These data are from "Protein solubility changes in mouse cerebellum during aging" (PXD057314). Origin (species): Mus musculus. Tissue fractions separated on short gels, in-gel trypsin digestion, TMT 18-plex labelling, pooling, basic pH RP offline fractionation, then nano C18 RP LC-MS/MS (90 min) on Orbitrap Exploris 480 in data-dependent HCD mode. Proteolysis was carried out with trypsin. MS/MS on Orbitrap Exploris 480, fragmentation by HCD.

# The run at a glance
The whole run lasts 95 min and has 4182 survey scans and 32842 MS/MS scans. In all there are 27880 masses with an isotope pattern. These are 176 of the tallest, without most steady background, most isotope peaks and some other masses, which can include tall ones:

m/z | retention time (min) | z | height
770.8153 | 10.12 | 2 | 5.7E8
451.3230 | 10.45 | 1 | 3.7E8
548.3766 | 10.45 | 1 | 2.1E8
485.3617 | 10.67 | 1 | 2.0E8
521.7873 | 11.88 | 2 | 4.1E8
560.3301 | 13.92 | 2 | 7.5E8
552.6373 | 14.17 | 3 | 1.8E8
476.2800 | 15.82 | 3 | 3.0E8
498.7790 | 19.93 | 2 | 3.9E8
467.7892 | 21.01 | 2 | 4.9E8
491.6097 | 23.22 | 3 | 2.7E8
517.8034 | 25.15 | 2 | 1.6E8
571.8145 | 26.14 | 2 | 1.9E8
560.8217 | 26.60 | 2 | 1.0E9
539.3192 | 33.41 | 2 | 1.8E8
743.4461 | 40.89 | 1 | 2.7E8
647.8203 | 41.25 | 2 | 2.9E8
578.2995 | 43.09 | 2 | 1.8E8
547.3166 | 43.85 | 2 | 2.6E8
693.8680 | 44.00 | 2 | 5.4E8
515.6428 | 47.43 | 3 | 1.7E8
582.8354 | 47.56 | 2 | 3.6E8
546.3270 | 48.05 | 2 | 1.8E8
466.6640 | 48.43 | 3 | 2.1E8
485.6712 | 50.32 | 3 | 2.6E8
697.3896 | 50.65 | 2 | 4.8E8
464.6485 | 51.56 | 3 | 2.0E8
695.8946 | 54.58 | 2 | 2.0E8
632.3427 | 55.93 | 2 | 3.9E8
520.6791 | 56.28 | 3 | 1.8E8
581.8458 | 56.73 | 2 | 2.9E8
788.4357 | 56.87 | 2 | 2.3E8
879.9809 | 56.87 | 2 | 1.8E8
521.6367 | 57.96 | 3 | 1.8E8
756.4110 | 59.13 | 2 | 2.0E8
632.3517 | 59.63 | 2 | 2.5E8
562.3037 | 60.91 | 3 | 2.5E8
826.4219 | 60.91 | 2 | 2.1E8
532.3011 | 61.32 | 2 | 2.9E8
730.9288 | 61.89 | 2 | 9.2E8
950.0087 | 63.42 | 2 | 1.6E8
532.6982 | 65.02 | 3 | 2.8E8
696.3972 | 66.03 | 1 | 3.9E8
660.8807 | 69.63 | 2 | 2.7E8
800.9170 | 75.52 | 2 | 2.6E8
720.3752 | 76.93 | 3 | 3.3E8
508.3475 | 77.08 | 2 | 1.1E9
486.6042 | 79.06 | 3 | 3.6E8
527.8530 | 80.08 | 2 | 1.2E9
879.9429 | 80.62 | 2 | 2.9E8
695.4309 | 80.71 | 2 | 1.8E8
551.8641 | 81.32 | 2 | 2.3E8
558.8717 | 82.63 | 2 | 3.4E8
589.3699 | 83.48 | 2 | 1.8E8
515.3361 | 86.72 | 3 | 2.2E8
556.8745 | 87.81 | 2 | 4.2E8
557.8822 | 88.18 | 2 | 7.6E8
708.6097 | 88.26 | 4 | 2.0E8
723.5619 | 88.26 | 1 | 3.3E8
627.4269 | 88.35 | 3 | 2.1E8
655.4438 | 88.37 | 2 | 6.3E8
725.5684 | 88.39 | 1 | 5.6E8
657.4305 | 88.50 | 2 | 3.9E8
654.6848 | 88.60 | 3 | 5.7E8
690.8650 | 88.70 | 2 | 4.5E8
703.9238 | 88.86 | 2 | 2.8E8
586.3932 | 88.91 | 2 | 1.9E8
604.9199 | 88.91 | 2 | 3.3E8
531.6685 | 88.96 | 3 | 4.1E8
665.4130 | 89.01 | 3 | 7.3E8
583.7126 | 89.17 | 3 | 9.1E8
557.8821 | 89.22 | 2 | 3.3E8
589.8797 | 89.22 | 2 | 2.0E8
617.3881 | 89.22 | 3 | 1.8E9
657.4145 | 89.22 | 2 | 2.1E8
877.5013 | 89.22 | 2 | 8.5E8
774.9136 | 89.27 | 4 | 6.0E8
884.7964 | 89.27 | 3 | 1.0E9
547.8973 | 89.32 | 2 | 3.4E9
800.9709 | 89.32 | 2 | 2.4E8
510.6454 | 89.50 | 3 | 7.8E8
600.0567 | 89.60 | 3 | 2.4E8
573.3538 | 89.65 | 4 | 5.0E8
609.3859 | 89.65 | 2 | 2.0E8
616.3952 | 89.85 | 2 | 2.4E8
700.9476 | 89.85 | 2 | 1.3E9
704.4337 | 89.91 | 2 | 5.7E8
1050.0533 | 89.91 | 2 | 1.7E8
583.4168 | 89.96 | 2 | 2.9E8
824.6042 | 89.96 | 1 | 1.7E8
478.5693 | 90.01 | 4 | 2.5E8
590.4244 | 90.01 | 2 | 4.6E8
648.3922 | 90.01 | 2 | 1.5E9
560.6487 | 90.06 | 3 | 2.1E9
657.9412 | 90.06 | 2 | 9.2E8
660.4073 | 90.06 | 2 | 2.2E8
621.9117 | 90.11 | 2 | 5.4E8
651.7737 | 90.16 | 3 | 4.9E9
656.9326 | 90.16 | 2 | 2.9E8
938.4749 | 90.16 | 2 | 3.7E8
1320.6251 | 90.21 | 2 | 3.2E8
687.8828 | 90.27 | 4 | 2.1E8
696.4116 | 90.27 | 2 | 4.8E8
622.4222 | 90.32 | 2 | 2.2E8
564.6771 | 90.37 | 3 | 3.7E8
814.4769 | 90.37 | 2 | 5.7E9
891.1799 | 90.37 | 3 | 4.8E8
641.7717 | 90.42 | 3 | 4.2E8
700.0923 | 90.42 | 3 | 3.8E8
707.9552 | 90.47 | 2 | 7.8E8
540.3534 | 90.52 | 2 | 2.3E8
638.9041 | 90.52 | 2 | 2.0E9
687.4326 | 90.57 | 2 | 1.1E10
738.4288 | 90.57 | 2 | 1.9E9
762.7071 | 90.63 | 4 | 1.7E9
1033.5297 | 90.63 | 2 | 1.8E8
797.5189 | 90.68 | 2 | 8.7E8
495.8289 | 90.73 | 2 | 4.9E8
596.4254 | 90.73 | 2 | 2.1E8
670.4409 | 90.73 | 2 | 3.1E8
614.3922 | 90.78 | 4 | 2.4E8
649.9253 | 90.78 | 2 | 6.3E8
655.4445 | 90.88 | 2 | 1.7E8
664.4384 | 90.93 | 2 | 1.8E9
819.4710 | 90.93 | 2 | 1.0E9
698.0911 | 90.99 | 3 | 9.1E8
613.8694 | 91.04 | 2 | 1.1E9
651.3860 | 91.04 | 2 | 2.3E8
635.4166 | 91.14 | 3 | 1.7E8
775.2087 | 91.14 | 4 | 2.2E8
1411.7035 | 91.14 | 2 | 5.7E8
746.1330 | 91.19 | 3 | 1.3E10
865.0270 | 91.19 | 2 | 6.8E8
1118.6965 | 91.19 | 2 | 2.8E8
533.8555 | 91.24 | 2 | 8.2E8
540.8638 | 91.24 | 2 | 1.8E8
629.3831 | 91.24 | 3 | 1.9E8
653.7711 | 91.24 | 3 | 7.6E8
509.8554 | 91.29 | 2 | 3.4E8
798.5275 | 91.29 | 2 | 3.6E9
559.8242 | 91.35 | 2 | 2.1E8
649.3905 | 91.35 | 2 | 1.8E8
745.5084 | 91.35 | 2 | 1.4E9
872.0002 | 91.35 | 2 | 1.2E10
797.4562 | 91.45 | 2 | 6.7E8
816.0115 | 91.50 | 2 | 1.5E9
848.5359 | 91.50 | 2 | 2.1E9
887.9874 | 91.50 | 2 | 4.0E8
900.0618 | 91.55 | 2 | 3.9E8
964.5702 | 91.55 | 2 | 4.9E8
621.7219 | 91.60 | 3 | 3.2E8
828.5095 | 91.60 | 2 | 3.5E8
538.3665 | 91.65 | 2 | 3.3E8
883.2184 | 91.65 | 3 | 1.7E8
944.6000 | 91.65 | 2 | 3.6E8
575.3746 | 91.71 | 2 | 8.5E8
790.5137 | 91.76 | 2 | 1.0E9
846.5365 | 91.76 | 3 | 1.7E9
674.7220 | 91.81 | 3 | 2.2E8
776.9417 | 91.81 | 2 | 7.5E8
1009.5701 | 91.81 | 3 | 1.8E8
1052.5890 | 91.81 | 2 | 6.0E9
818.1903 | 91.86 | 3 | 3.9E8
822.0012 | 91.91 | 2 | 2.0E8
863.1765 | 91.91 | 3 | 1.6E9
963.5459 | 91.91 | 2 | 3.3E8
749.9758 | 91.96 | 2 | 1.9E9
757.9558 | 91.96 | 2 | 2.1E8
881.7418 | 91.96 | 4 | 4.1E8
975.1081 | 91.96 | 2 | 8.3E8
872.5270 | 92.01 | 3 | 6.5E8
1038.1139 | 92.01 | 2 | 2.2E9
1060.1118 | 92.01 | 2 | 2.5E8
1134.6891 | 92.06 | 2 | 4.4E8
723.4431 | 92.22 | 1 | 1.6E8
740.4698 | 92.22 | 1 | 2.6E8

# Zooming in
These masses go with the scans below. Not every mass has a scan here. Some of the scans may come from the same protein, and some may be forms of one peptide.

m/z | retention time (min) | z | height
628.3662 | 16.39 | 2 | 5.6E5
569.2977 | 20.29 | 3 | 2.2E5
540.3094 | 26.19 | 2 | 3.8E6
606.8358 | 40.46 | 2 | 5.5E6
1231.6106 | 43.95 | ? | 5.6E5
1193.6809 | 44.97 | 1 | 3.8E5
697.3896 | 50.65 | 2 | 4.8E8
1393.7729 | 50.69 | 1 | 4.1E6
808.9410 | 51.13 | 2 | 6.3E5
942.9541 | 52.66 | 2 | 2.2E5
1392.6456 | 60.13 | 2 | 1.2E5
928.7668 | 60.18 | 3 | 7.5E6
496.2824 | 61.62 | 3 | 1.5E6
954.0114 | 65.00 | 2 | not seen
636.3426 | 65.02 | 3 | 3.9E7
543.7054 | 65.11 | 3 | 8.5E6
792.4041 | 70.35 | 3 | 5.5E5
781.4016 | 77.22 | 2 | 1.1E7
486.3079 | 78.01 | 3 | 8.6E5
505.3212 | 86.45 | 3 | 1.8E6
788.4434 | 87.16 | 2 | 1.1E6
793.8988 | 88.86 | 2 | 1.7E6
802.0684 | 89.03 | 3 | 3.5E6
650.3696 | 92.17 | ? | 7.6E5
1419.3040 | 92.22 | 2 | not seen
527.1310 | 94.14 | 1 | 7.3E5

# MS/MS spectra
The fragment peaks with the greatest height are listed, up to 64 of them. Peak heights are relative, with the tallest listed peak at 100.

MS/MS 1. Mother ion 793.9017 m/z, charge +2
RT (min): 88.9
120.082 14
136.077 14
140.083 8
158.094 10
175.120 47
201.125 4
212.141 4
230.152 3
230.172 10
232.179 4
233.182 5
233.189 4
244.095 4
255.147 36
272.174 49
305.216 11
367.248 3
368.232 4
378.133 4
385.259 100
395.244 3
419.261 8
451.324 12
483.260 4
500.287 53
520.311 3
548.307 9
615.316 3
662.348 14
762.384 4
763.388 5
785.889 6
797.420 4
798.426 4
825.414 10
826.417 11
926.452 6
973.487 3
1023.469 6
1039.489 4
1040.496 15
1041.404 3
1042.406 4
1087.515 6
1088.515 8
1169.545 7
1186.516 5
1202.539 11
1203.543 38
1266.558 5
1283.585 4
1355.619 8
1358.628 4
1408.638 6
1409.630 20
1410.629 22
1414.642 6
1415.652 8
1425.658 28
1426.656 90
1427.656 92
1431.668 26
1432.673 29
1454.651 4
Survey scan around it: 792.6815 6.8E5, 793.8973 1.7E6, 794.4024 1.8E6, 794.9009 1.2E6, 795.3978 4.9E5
Ranked matches: {"(+304.21)-NENYFDDIPR": "99%"}
From: Ankyrin repeat and sterile alpha motif domain-containing protein 1B (Anks1b, Q8BIZ1)
Interpreted peaks: imm F 120.082, imm Y 136.077, y1-NH3 158.094, y1 175.120, EN internal 244.095, y2-NH3 255.147, y2 272.174, whole tag 305.216, y3-H2O 367.248, y3-NH3 368.232, FDD internal 378.133, y3 385.259, b1 419.261, y4-NH3 483.260, y4 500.287, a2 520.311, b2 548.307, y5 615.316, b3 662.348, y6 762.384, a4 797.420, b4 825.414, y8 1039.489, b6 1087.515, b7 1202.539

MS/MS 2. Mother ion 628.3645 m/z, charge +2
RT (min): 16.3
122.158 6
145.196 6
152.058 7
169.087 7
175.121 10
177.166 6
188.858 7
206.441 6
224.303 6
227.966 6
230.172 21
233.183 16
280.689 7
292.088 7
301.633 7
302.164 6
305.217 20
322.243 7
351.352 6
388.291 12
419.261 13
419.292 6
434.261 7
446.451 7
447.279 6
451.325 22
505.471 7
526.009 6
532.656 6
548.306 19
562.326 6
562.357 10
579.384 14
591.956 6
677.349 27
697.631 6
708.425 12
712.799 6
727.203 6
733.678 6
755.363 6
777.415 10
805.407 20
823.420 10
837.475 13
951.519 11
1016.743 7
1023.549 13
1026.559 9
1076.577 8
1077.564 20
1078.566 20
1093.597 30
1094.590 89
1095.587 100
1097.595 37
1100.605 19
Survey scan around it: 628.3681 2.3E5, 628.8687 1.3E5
Ranked matches: {"(+304.21)-GDAEAGK(+304.21)": "30%", "something else": "70%"}
From: Cytochrome c, testis-specific (Cyct, P00015), if the peptide is right
Interpreted peaks: whole tag 305.217, y1 451.325, b3 548.306, y3-NH3 562.357, y3 579.384, b4 677.349, y4 708.425, a6 777.415, b6 805.407

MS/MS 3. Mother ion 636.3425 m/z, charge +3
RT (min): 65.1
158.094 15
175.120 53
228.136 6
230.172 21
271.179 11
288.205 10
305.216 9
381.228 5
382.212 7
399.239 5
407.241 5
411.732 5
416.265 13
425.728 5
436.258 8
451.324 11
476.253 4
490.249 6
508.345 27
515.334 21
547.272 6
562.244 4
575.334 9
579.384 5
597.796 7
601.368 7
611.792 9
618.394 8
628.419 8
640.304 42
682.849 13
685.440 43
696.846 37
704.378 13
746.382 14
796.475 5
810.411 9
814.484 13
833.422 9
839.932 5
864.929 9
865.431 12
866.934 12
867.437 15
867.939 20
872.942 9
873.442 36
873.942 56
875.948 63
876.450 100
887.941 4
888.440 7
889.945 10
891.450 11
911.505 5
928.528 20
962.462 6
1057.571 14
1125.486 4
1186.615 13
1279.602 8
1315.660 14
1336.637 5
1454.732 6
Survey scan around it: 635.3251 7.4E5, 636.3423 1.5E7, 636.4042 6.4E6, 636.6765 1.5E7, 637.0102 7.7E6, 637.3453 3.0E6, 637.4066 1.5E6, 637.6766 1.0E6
Ranked matches: {"(+304.21)-MREEENEGIVQLR": "99%"}
From: Cullin-5 (Cul5, Q9D5V5)
Interpreted peaks: y1-NH3 158.094, y1 175.120, VQ internal 228.136, y2-NH3 271.179, y2 288.205, whole tag 305.216, y3-NH3 399.239, y3 416.265, b4++ 425.728, b1 436.258, b5++ 490.249, y4 515.334, b6++ 547.272, b2-NH3 575.334, b7++ 611.792, y5 628.419, b8++ 640.304, y6 685.440, b9++ 696.846, b3-NH3 704.378, b10++ 746.382, y7-H2O 796.475, b11++ 810.411, y7 814.484, b4-NH3 833.422, y8-NH3 911.505, y8 928.528, b5-NH3 962.462, y9 1057.571, y10 1186.615, b8 1279.602, y11 1315.660, y12-NH3 1454.732

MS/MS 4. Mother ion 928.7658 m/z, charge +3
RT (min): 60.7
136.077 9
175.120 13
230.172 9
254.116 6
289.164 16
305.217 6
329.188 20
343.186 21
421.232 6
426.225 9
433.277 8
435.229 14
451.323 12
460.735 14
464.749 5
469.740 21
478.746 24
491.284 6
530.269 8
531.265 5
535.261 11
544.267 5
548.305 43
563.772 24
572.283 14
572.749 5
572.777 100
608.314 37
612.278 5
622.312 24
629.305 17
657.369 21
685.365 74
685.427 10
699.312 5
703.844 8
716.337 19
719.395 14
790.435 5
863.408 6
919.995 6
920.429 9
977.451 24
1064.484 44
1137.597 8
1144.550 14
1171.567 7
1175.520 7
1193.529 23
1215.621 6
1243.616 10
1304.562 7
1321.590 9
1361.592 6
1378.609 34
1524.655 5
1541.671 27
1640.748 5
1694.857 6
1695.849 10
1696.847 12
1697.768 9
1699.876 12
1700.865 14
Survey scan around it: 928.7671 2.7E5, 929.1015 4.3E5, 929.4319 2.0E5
Ranked matches: {"(+304.21)-QDHPSSMGVYGQESGGFSGPGENR": "99%"}
From: RNA-binding protein EWS (Ewsr1, Q61545)
Interpreted peaks: imm Y 136.077, y1 175.120, y2 289.164, whole tag 305.217, b3++ 343.186, b5-H2O++ 426.225, b1 433.277, b5++ 435.229, b6-H2O++ 469.740, b6++ 478.746, b7-H2O++ 535.261, b7++ 544.267, b2 548.305, b8-H2O++ 563.772, y5 572.283, b8++ 572.777, y6-NH3 612.278, b9++ 622.312, y6 629.305, a3 657.369, b3 685.365, y7-NH3 699.312, b10++ 703.844, y7 716.337, y8 863.408, y9 920.429, y10 977.451, y11 1064.484, b8 1144.550, y12-H2O 1175.520, y12 1193.529, a9 1215.621, b9 1243.616, y13-NH3 1304.562, y13 1321.590, y14-NH3 1361.592, y14 1378.609, y15-NH3 1524.655, y15 1541.671, y16 1640.748, y17 1697.768

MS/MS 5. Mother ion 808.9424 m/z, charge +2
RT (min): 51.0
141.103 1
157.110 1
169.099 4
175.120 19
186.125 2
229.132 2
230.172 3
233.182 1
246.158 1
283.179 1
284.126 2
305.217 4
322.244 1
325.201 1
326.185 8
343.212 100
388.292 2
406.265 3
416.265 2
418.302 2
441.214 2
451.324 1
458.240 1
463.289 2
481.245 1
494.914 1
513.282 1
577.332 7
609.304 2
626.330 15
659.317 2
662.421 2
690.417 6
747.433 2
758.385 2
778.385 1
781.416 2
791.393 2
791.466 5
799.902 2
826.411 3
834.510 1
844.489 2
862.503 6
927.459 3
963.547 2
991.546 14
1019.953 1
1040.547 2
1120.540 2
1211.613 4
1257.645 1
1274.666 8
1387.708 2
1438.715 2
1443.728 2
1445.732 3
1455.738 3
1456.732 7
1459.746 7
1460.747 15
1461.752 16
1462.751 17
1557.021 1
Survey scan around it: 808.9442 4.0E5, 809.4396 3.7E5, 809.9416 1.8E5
Ranked matches: {"(+304.21)-TGNLTAEPADPAR": "99%"}
From: Codanin-1 (Cdan1, Q8CC12)
Interpreted peaks: PA-CO internal 141.103, y1-H2O 157.110, PA internal 169.099, y1 175.120, y2-NH3 229.132, y2 246.158, PAD internal 284.126, whole tag 305.217, y3-H2O 325.201, y3-NH3 326.185, y3 343.212, b1 406.265, y4-NH3 441.214, y4 458.240, b2 463.289, b3 577.332, y6-NH3 609.304, y6 626.330, a4 662.421, b4 690.417, b5 791.466, y8 826.411, a6 834.510, b6-H2O 844.489, b6 862.503, y9 927.459, a7 963.547, b7 991.546, y10 1040.547, y12 1211.613, b10-NH3 1257.645, b10 1274.666

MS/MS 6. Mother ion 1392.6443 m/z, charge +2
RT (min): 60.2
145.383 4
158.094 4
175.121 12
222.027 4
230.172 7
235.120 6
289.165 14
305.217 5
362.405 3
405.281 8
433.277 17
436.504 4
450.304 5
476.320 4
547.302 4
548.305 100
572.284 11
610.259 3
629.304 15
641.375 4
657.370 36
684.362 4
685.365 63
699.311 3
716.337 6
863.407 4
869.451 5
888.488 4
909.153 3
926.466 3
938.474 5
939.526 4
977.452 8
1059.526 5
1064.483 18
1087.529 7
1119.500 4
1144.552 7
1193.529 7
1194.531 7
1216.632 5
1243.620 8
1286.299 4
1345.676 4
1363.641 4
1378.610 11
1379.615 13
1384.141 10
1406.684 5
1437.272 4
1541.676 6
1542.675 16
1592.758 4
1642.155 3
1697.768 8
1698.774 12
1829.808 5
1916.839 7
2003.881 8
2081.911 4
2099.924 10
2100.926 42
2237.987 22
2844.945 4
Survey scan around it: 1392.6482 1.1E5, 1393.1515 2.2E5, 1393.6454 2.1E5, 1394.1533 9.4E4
The same neutral mass as scan 4, in a different charge state and at about the same time. The peaks in common include that scan's y7, y8, y10, y11, y12, y14, y15 and y17.
Ranked matches: {"(+304.21)-QDHPSSMGVYGQESGGFSGPGENR": "99%"}
From: RNA-binding protein EWS (Ewsr1, Q61545)
Interpreted peaks: y1-NH3 158.094, y1 175.121, HP internal 235.120, y2 289.165, whole tag 305.217, a1 405.281, b1 433.277, b2 548.305, y5 572.284, y6 629.304, a3 657.370, b3 685.365, y7-NH3 699.311, y7 716.337, y8 863.407, b5 869.451, b6-H2O 938.474, y10 977.452, a7 1059.526, y11 1064.483, b7 1087.529, b8 1144.552, y12 1193.529, y12 iso1 1194.531, b9 1243.620, y14 1378.610, y14 iso1 1379.615, prec-NH3++ 1384.141, b10 1406.684, y15 1541.676, y17 1697.768, y17 iso1 1698.774, y21-H2O 2081.911, y21 2099.924

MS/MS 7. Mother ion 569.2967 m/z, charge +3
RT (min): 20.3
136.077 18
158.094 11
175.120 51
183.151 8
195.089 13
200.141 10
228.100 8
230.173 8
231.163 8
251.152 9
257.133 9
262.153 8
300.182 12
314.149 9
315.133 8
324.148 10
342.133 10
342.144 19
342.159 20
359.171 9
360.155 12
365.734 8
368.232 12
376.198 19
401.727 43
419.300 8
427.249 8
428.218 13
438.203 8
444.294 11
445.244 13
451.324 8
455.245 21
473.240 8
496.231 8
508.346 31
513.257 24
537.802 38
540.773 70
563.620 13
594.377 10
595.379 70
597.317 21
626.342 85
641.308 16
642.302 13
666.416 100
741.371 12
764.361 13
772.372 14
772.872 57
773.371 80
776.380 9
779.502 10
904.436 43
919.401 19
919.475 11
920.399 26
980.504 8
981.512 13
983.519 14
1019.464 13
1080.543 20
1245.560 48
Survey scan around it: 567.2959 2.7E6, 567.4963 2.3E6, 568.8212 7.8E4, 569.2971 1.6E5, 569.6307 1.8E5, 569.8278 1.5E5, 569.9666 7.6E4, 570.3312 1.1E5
Ranked matches: {"(+304.21)-RPEDYDIHNSR": "99%"}
From: YTH domain-containing protein 1 (Ythdc1, E9Q5K9)
Interpreted peaks: imm Y 136.077, y1-NH3 158.094, y1 175.120, b1++ 231.163, y4++ 257.133, y2 262.153, PED internal 342.133, y3-NH3 359.171, y3 376.198, b4++ 401.727, y4-NH3 496.231, y4 513.257, b6++ 540.773, prec-NH3+++ 563.620, b7++ 597.317, y5 626.342, y6 741.371, y7 904.436, y8 1019.464, b6 1080.543, y10 1245.560

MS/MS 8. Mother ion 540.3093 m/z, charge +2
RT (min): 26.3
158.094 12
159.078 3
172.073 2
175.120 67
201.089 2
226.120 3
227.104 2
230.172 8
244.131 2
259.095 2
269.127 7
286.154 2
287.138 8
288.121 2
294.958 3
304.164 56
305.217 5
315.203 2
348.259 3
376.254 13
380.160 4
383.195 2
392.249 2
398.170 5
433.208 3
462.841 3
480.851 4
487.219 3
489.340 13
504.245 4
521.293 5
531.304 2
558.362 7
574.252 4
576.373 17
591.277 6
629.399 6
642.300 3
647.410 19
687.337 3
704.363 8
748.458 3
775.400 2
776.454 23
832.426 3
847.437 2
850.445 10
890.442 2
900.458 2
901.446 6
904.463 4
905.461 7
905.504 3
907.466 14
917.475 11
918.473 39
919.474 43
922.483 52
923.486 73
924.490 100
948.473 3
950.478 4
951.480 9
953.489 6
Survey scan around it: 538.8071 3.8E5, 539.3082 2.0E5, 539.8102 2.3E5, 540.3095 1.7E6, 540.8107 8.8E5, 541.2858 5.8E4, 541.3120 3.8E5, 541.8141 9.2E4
Ranked matches: {"(+304.21)-ALSAEER": "99%"}
From: 5-formyltetrahydrofolate cyclo-ligase (Mthfs, Q9D110)
Interpreted peaks: y1-NH3 158.094, y1 175.120, y2-H2O 286.154, y2-NH3 287.138, SAE internal 288.121, y2 304.164, whole tag 305.217, a1 348.259, b1 376.254, y3 433.208, y4-NH3 487.219, b2 489.340, y4 504.245, prec-H2O++ 531.304, b3-H2O 558.362, y5-NH3 574.252, b3 576.373, y5 591.277, b4-H2O 629.399, b4 647.410, y6-NH3 687.337, y6 704.363, a5 748.458, b5 776.454, b6 905.504

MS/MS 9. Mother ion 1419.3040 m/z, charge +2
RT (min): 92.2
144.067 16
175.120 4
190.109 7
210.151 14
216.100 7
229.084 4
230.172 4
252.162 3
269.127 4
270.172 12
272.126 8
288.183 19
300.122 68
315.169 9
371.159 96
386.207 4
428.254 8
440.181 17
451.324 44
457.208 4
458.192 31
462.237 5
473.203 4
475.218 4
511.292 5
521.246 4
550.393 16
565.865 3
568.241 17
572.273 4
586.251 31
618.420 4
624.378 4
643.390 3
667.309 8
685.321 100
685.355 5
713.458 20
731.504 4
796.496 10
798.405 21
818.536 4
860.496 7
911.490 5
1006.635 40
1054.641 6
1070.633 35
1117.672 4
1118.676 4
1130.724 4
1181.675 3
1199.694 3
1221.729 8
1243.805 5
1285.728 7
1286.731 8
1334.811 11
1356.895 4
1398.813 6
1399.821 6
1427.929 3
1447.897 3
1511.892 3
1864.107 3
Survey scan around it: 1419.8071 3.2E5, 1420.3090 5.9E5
Ranked matches: {"(+42.01)-ADAASQVLLGSGLTILSQPLM(+15.99)YVK(+304.21)": "99%"}
From: Mitochondrial carrier homolog 2 (Mtch2, Q791V5)
Interpreted peaks: SQ internal 216.100, b2 229.084, a3 272.126, b3 300.122, SQV internal 315.169, b4 371.159, ASQV internal 386.207, SQVL internal 428.254, b5-H2O 440.181, y1 451.324, b5 458.192, PLM(+15.99)Y internal 521.246, y2 550.393, b6-H2O 568.241, b6 586.251, b7-H2O 667.309, b7 685.321, y3 713.458, y4-CH4SO 796.496, b8 798.405, y4 860.496, b9 911.490, y6-CH4SO 1006.635, y6 1070.633, y18-H2O++ 1117.672, y7-NH3 1181.675, y8-CH4SO 1221.729, y8 1285.728, y8 iso1 1286.731, y9-CH4SO 1334.811, y9 1398.813, y9 iso1 1399.821, y10-CH4SO 1447.897, y10 1511.892

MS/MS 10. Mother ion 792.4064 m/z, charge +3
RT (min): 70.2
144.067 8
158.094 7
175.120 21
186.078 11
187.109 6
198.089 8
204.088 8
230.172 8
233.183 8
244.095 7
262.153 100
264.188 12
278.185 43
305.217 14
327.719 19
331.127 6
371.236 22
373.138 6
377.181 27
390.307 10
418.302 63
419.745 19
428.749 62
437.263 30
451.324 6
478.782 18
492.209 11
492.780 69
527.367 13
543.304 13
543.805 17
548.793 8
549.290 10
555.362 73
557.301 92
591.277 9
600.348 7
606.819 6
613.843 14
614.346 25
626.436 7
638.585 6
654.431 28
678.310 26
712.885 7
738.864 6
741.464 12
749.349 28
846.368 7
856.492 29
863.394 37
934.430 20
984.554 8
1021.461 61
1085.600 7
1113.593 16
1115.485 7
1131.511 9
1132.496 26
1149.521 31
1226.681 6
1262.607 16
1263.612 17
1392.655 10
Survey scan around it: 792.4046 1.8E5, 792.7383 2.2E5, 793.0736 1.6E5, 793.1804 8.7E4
Ranked matches: {"(+304.21)-IHVSDQELQSANASVDDSR": "99%"}
From: Ubiquitin-like modifier-activating enzyme 1 (Uba1, Q02053)
Interpreted peaks: y1-NH3 158.094, y1 175.120, VS internal 187.109, DQ internal 244.095, y2 262.153, b2++ 278.185, whole tag 305.217, b3++ 327.719, SDQ internal 331.127, b4++ 371.236, DQE internal 373.138, y3 377.181, a1 390.307, b1 418.302, b5-H2O++ 419.745, b5++ 428.749, y4 492.209, b6++ 492.780, a2 527.367, b7-NH3++ 548.793, b7-NH3++ iso1 549.290, b2 555.362, b7++ 557.301, y5 591.277, b8++ 613.843, a3 626.436, b3 654.431, y6 678.310, b4 741.464, y7 749.349, y8-NH3 846.368, b5 856.492, y8 863.394, y9 934.430, b6 984.554, y10 1021.461, a7 1085.600, b7 1113.593, y11-H2O 1131.511, y11-NH3 1132.496, y11 1149.521, b8 1226.681, y12 1262.607, y12 iso1 1263.612

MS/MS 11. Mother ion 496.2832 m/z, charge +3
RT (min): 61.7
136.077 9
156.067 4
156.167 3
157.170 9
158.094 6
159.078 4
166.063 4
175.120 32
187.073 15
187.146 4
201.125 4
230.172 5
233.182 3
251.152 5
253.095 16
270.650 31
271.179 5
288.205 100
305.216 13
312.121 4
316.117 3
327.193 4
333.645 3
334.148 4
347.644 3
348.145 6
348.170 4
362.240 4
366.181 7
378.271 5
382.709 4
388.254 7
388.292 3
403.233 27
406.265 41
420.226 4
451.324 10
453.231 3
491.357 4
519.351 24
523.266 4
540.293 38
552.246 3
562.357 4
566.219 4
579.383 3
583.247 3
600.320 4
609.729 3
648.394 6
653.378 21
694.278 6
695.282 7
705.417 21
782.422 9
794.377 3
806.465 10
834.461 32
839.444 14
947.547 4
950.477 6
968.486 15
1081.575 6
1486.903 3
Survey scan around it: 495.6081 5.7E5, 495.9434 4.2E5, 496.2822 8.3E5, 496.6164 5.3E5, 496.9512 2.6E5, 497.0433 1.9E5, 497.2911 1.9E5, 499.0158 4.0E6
Ranked matches: {"(+304.21)-TLEGELHDLR": "99%"}
From: Prelamin-A/C (Lmna, P48678)
Interpreted peaks: y1-NH3 158.094, EG-CO internal 159.078, y1 175.120, EG internal 187.073, LH internal 251.152, HD internal 253.095, y4++ 270.650, y2-NH3 271.179, y2 288.205, whole tag 305.216, EGE internal 316.117, y5++ 327.193, LHD internal 366.181, a1 378.271, y6-H2O++ 382.709, y3 403.233, b1 406.265, y7++ 420.226, a2 491.357, b2 519.351, y4-NH3 523.266, y4 540.293, b8++ 600.320, b3 648.394, y5 653.378, b4 705.417, y6 782.422, a5 806.465, b5 834.461, y7 839.444, b6 947.547, y8-H2O 950.477, y8 968.486, y9 1081.575

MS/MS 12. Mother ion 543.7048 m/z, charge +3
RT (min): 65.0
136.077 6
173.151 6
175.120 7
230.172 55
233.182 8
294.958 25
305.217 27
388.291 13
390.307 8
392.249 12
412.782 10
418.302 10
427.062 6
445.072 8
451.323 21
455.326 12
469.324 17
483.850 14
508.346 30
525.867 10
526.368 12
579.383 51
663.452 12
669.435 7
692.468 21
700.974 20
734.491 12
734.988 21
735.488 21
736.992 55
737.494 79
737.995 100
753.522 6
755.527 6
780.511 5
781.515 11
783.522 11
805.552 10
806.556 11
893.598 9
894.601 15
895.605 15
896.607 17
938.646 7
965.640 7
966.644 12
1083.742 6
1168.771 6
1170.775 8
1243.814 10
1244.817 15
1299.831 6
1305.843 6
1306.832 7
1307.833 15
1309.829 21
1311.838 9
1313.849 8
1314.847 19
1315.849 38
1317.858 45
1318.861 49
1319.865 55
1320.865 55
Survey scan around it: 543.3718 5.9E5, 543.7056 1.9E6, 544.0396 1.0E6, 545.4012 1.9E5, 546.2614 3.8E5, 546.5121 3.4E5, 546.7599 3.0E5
Ranked matches: {"(+304.21)-SK(+304.21)LIAGK(+304.21)": "90%"}
From: Ubiquitin-like modifier-activating enzyme 1 (Uba1, Q02053) (or a close relative)
Interpreted peaks: whole tag 305.217, b1 392.249, b2++ 412.782, y1 451.323, b3++ 469.324, y2 508.346, b4++ 525.867, b4++ iso1 526.368, y3 579.383, y4 692.468, y5 805.552

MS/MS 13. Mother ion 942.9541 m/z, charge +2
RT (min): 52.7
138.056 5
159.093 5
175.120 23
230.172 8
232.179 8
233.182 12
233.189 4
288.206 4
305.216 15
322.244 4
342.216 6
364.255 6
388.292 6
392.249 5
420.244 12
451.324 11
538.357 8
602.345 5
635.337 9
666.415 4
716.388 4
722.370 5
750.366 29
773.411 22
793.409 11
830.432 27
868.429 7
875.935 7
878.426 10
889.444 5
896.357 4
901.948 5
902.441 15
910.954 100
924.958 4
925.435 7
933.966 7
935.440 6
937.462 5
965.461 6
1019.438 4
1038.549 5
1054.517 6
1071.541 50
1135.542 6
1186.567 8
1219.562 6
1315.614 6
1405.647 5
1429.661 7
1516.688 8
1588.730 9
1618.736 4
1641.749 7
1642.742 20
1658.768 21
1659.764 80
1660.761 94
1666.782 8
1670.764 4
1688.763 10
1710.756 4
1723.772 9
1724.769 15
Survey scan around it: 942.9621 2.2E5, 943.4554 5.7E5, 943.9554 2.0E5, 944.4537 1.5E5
Ranked matches: {"(+304.21)-SNEDQSM(+15.99)GNWQIR": "99%"}
From: Prelamin-A/C (Lmna, P48678)
Interpreted peaks: imm W 159.093, y1 175.120, y2 288.206, whole tag 305.216, a1 364.255, b1 392.249, y4 602.345, b3 635.337, y5 716.388, a4 722.370, b4 750.366, y6 773.411, b5 878.426, prec-CH4SO++ 910.954, a6 937.462, b6 965.461, y9-CH4SO 1071.541, y9 1135.542, y10-CH4SO 1186.567, b9-CH4SO 1219.562, y11-CH4SO 1315.614, b10-CH4SO 1405.647, y12-CH4SO 1429.661

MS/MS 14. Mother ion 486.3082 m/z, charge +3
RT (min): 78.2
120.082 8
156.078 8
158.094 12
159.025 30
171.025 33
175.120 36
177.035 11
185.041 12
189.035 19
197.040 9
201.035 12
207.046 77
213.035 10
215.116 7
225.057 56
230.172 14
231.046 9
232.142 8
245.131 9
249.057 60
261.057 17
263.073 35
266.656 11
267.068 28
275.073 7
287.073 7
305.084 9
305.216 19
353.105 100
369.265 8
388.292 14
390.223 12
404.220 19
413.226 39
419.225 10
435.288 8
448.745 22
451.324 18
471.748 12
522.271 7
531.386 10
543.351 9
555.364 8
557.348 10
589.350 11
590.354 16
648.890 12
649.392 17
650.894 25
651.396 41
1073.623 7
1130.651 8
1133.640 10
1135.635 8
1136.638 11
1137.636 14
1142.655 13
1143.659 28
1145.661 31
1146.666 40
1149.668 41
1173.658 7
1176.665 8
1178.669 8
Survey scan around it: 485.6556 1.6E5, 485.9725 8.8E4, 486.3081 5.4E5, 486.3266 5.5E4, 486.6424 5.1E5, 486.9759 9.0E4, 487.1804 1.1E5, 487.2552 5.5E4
Ranked matches: {"(+304.21)-K(+304.21)MPFIGR": "90%"}
From: Sphingosine-1-phosphate lyase 1 (Sgpl1, Q8R0X7)
Interpreted peaks: imm F 120.082, y1-NH3 158.094, y1 175.120, y2-NH3 215.116, y2 232.142, whole tag 305.216, b1++ 369.265, y5 589.350

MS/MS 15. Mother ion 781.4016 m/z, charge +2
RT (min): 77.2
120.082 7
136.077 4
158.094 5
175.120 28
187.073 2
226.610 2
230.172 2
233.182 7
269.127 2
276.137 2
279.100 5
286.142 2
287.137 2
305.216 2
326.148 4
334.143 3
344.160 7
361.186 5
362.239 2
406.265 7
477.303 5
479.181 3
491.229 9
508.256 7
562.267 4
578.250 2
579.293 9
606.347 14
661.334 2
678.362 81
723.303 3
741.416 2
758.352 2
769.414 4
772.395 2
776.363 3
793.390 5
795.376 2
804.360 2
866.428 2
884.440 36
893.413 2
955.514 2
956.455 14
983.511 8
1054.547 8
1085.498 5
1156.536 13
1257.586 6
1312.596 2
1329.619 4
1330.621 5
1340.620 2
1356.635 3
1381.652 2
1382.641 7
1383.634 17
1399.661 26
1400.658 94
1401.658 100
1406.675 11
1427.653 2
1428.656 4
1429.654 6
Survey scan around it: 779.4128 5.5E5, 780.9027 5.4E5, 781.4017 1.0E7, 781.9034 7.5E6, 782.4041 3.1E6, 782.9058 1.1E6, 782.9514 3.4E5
Ranked matches: {"(+304.21)-TAEYDVAFGER": "99%"}
From: Collagen alpha-1(VI) chain (Col6a1, Q04857)
Interpreted peaks: imm F 120.082, imm Y 136.077, y1-NH3 158.094, y1 175.120, GE internal 187.073, AFG internal 276.137, YD internal 279.100, DVA internal 286.142, y2-NH3 287.137, whole tag 305.216, FGE internal 334.143, y3-NH3 344.160, y3 361.186, b1 406.265, b2 477.303, AEYD internal 479.181, y4-NH3 491.229, y4 508.256, y5-NH3 562.267, y5 579.293, b3 606.347, y6-NH3 661.334, y6 678.362, a4 741.416, b4 769.414, prec-H2O++ 772.395, y7-NH3 776.363, y7 793.390, b5-H2O 866.428, b5 884.440, a6 955.514, y8 956.455, b6 983.511, b7 1054.547, y9 1085.498, y10 1156.536

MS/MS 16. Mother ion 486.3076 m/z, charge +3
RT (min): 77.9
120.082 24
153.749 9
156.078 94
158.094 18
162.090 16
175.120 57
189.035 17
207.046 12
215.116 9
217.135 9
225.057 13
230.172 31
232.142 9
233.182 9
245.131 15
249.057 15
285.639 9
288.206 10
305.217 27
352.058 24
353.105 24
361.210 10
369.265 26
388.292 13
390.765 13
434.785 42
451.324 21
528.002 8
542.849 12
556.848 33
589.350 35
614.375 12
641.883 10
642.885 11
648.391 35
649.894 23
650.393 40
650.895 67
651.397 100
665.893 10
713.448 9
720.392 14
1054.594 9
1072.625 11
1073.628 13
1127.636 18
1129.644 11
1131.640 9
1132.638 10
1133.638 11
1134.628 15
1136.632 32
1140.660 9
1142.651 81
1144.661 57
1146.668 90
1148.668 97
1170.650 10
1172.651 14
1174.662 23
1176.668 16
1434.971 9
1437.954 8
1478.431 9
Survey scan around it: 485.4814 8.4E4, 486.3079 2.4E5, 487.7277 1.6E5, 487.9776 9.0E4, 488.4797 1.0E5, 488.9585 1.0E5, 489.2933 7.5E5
Same precursor as scan 14 and at about the same time. Recurring here: that scan's b1++, y1, y2 and y5.
Ranked matches: {"(+304.21)-K(+304.21)MPFIGR": "99%"}
From: Sphingosine-1-phosphate lyase 1 (Sgpl1, Q8R0X7)
Interpreted peaks: imm F 120.082, y1-NH3 158.094, y1 175.120, y2-NH3 215.116, y2 232.142, whole tag 305.217, b1++ 369.265, b2++ 434.785, b4++ 556.848, y5 589.350, y6 720.392

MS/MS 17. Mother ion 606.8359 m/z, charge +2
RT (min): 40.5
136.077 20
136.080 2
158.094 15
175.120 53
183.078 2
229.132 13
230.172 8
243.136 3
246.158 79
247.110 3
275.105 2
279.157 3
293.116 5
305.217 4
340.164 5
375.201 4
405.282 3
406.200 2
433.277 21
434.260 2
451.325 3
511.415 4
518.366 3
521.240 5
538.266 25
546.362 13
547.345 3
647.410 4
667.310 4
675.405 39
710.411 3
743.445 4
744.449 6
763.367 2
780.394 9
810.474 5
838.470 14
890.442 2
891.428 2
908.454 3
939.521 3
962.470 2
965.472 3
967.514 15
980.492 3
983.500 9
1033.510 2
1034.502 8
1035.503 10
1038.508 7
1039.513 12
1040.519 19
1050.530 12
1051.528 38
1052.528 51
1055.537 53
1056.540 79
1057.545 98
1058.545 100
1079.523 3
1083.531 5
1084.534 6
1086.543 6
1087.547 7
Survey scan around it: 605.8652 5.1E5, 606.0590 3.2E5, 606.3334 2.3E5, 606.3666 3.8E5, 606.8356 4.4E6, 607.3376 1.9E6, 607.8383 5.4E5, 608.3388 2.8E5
Ranked matches: {"(+304.21)-QLEYEAR": "99%"}
From: Adenomatous polyposis coli protein (Apc, Q61315)
Interpreted peaks: imm Y 136.077, y1-NH3 158.094, y1 175.120, y2-NH3 229.132, y2 246.158, whole tag 305.217, y3 375.201, a1 405.282, LEY internal 406.200, b1 433.277, a2 518.366, y4-NH3 521.240, y4 538.266, b2 546.362, a3 647.410, y5 667.310, b3 675.405, y6-NH3 763.367, y6 780.394, a4 810.474, b4 838.470, a5 939.521, b5 967.514

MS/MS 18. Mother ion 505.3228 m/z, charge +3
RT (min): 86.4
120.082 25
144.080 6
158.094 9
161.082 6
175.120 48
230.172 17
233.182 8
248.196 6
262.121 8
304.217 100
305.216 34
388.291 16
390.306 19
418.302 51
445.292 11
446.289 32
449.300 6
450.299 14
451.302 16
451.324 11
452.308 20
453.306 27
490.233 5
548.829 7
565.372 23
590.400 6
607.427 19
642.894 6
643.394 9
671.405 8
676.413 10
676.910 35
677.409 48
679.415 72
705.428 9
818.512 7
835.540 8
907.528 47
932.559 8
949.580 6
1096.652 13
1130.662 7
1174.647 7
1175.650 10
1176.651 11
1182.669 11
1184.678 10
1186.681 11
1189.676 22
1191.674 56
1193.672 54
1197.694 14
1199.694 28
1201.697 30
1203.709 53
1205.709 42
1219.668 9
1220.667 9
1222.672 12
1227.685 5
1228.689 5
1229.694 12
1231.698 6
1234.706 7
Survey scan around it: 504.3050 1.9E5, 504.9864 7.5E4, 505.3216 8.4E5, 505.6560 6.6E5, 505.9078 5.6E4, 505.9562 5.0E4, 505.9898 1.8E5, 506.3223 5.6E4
Ranked matches: {"(+304.21)-IFNLDK(+304.21)R": "99%"}
From: Protocadherin gamma B2-alpha C (Q8K486)
Interpreted peaks: imm F 120.082, y1-NH3 158.094, y1 175.120, y2++ 304.217, whole tag 305.216, a1 390.306, b1 418.302, FNLD internal 490.233, y6++ 548.829, b2 565.372, y2-NH3 590.400, y2 607.427, b3 679.415, y3-NH3 705.428, y4-NH3 818.512, y4 835.540, b5 907.528, y5-NH3 932.559, y5 949.580, y6 1096.652

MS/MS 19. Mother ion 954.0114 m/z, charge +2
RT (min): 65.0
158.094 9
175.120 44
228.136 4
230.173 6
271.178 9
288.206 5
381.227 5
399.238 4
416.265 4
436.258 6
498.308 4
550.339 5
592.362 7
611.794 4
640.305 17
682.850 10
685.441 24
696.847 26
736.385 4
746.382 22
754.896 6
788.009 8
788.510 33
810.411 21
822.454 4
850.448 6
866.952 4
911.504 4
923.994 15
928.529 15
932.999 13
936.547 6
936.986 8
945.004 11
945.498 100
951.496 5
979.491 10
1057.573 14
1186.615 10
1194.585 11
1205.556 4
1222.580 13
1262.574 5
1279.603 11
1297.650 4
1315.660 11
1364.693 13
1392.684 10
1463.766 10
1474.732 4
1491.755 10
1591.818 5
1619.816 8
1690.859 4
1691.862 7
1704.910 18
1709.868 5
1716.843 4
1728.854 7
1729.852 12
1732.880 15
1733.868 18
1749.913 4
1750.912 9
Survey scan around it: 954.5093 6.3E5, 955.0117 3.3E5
The same neutral mass as scan 3, at another charge and at about the same time. Shared peaks include that scan's y1, y2, y3, y6, y8, y9, y10 and y11.
Ranked matches: {"(+304.21)-MREEENEGIVQLR": "99%"}
From: Cullin-5 (Cul5, Q9D5V5)
Interpreted peaks: y1-NH3 158.094, y1 175.120, VQ internal 228.136, y2-NH3 271.178, y2 288.206, y3-NH3 399.238, y3 416.265, b1 436.258, y4-NH3 498.308, b2 592.362, b7++ 611.794, b8++ 640.305, y6 685.441, b9++ 696.847, y12++ 736.385, b10++ 746.382, b11++ 810.411, a4 822.454, b4 850.448, b12++ 866.952, y8-NH3 911.504, y8 928.529, prec-H2O++ 945.004, prec-NH3++ 945.498, a5 951.496, b5 979.491, y9 1057.573, y10 1186.615, a7 1194.585, b7-NH3 1205.556, b7 1222.580, b8-NH3 1262.574, b8 1279.603, y11-H2O 1297.650, y11 1315.660, a9 1364.693, b9 1392.684, a10 1463.766, b10-NH3 1474.732, b10 1491.755, a11 1591.818, b11 1619.816

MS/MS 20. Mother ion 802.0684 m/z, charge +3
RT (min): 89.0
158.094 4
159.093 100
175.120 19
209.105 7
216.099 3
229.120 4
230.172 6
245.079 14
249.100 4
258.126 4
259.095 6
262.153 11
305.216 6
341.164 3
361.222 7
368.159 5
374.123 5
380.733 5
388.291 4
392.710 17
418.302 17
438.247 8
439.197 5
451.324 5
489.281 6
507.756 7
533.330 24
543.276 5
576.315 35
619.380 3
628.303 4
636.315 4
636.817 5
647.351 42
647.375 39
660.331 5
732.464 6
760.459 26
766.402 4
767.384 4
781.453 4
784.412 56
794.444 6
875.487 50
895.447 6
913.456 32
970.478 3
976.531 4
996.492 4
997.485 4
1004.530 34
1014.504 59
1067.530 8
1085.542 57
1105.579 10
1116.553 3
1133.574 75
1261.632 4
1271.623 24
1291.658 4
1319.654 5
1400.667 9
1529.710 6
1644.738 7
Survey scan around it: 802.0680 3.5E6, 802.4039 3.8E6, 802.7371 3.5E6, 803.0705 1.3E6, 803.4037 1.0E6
Ranked matches: {"(+304.21)-LDNLDEEWATEHASQVSR": "99%"}
From: Protein odr-4 homolog (Odr4, Q4PJX1)
Interpreted peaks: y1-NH3 158.094, imm W 159.093, y1 175.120, HA internal 209.105, SQ internal 216.099, LD internal 229.120, DE internal 245.079, WA internal 258.126, EE internal 259.095, y2 262.153, whole tag 305.216, y3 361.222, TEH internal 368.159, DEE internal 374.123, y7++ 392.710, b1 418.302, ATEH internal 439.197, y4 489.281, y9++ 507.756, b2 533.330, y10++ 543.276, y5 576.315, a3 619.380, y11++ 636.315, y11++ iso1 636.817, y6 647.351, b3 647.375, a4 732.464, b4 760.459, y7-H2O 766.402, y7-NH3 767.384, y7 784.412, b5 875.487, y8-H2O 895.447, y8 913.456, a6 976.531, y9-H2O 996.492, y9-NH3 997.485, b6 1004.530, y9 1014.504, y10-H2O 1067.530, y10 1085.542, a7 1105.579, b7-NH3 1116.553, b7 1133.574, y11 1271.623, a8 1291.658, b8 1319.654, y12 1400.667, y13 1529.710, y14 1644.738

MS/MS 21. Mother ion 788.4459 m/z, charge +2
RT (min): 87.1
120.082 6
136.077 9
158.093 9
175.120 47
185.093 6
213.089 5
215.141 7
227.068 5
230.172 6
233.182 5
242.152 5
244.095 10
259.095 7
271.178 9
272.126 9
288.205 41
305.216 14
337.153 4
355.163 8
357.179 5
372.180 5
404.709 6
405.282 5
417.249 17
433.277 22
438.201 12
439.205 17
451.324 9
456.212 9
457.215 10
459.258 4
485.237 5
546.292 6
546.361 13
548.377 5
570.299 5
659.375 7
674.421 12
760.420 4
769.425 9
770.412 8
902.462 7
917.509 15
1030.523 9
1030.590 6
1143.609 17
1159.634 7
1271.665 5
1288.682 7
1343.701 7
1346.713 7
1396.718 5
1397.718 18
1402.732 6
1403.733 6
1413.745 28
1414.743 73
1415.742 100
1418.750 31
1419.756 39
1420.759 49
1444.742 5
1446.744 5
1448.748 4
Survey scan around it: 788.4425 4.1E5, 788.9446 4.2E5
Ranked matches: {"(+304.21)-QLQDQLEEIR": "99%"}
From: Ras association domain-containing protein 8 (Rassf8, Q8CJ96)
Interpreted peaks: y1-NH3 158.093, y1 175.120, y2-NH3 271.178, y2 288.205, whole tag 305.216, LQD internal 357.179, LEE internal 372.180, a1 405.282, y3 417.249, b1 433.277, LQDQ internal 485.237, y4 546.292, b2 546.361, y5 659.375, b3 674.421, y6-H2O 769.425, y6-NH3 770.412, y7 902.462, b5 917.509, y8 1030.523, b6 1030.590, y9 1143.609, b7 1159.634, b8 1288.682

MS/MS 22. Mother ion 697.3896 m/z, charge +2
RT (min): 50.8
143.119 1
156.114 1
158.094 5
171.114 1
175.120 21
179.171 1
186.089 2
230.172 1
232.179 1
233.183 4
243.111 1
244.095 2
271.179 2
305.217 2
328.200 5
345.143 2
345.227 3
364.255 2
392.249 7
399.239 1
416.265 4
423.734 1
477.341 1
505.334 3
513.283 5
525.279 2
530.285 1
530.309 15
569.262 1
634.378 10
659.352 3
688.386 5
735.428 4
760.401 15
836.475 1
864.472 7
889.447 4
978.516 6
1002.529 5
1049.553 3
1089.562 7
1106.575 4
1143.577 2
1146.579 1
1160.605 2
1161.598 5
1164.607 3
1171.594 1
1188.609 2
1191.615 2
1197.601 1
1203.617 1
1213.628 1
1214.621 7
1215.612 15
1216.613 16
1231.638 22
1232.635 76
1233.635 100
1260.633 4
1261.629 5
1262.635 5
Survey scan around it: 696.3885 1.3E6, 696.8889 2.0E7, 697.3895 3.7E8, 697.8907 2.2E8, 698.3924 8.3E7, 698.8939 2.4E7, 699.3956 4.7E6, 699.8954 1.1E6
Ranked matches: {"(+304.21)-SLETENAGLR": "99%"}
From: Prelamin-A/C (Lmna, P48678)
Interpreted peaks: y1-NH3 158.094, y1 175.120, NAG internal 243.111, y2-NH3 271.179, whole tag 305.217, y3-NH3 328.200, TEN internal 345.143, y3 345.227, a1 364.255, b1 392.249, y4-NH3 399.239, y4 416.265, a2 477.341, b2 505.334, y5-NH3 513.283, y5 530.309, b3 634.378, y6 659.352, prec-H2O++ 688.386, b4 735.428, y7 760.401, a5 836.475, b5 864.472, y8 889.447, b6 978.516, y9 1002.529, b7 1049.553, b8 1106.575

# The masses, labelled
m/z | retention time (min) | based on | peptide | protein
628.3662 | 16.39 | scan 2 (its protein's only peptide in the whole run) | (+304.21)-GDAEAGK(+304.21) (only a guess) | Cyct, if the peptide is right (rests on one peptide)
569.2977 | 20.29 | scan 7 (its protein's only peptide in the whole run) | (+304.21)-RPEDYDIHNSR | Ythdc1 (rests on one peptide)
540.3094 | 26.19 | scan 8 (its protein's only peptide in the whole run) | (+304.21)-ALSAEER | Mthfs (rests on one peptide)
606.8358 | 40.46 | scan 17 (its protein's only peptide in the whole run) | (+304.21)-QLEYEAR | Apc (rests on one peptide)
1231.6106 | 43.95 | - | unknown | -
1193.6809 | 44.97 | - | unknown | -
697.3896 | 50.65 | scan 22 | (+304.21)-SLETENAGLR | Lmna
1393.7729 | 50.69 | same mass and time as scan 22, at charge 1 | (+304.21)-SLETENAGLR | Lmna
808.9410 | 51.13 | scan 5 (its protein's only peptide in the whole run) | (+304.21)-TGNLTAEPADPAR | Cdan1 (rests on one peptide)
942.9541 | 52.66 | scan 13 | (+304.21)-SNEDQSM(+15.99)GNWQIR | Lmna
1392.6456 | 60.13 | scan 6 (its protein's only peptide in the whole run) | (+304.21)-QDHPSSMGVYGQESGGFSGPGENR | Ewsr1 (rests on one peptide)
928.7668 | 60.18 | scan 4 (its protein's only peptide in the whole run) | (+304.21)-QDHPSSMGVYGQESGGFSGPGENR | Ewsr1 (rests on one peptide)
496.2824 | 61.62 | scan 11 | (+304.21)-TLEGELHDLR | Lmna
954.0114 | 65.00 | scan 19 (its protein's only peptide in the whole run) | (+304.21)-MREEENEGIVQLR | Cul5 (rests on one peptide)
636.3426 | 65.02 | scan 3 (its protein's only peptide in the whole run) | (+304.21)-MREEENEGIVQLR | Cul5 (rests on one peptide)
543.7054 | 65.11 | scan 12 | (+304.21)-SK(+304.21)LIAGK(+304.21) | Uba1 (or a close relative)
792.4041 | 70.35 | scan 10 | (+304.21)-IHVSDQELQSANASVDDSR | Uba1
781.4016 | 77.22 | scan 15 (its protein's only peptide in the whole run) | (+304.21)-TAEYDVAFGER | Col6a1 (rests on one peptide)
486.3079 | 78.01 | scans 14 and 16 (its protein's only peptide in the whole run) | (+304.21)-K(+304.21)MPFIGR | Sgpl1 (rests on one peptide)
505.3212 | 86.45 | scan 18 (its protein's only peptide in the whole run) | (+304.21)-IFNLDK(+304.21)R | Protocadherin gamma B2-alpha C (Q8K486) (rests on one peptide)
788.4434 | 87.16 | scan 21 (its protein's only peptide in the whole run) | (+304.21)-QLQDQLEEIR | Rassf8 (rests on one peptide)
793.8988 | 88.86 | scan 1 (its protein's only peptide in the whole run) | (+304.21)-NENYFDDIPR | Anks1b (rests on one peptide)
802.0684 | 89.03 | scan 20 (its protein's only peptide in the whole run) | (+304.21)-LDNLDEEWATEHASQVSR | Odr4 (rests on one peptide)
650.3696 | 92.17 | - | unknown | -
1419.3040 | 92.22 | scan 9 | (+42.01)-ADAASQVLLGSGLTILSQPLM(+15.99)YVK(+304.21) | Mtch2
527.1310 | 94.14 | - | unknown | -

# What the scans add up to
- Scans 10 and 12: 2 peptides of Ubiquitin-like modifier-activating enzyme 1 (Uba1, Q02053). These scans cover residues 807-825 and 883-889 of its 1058 residues. 1 of the peptides could also come from a close relative.
- Scans 11, 13 and 22: 3 peptides of Prelamin-A/C (Lmna, P48678). These scans cover residues 51-60, 157-166 and 458-470 of its 665 residues.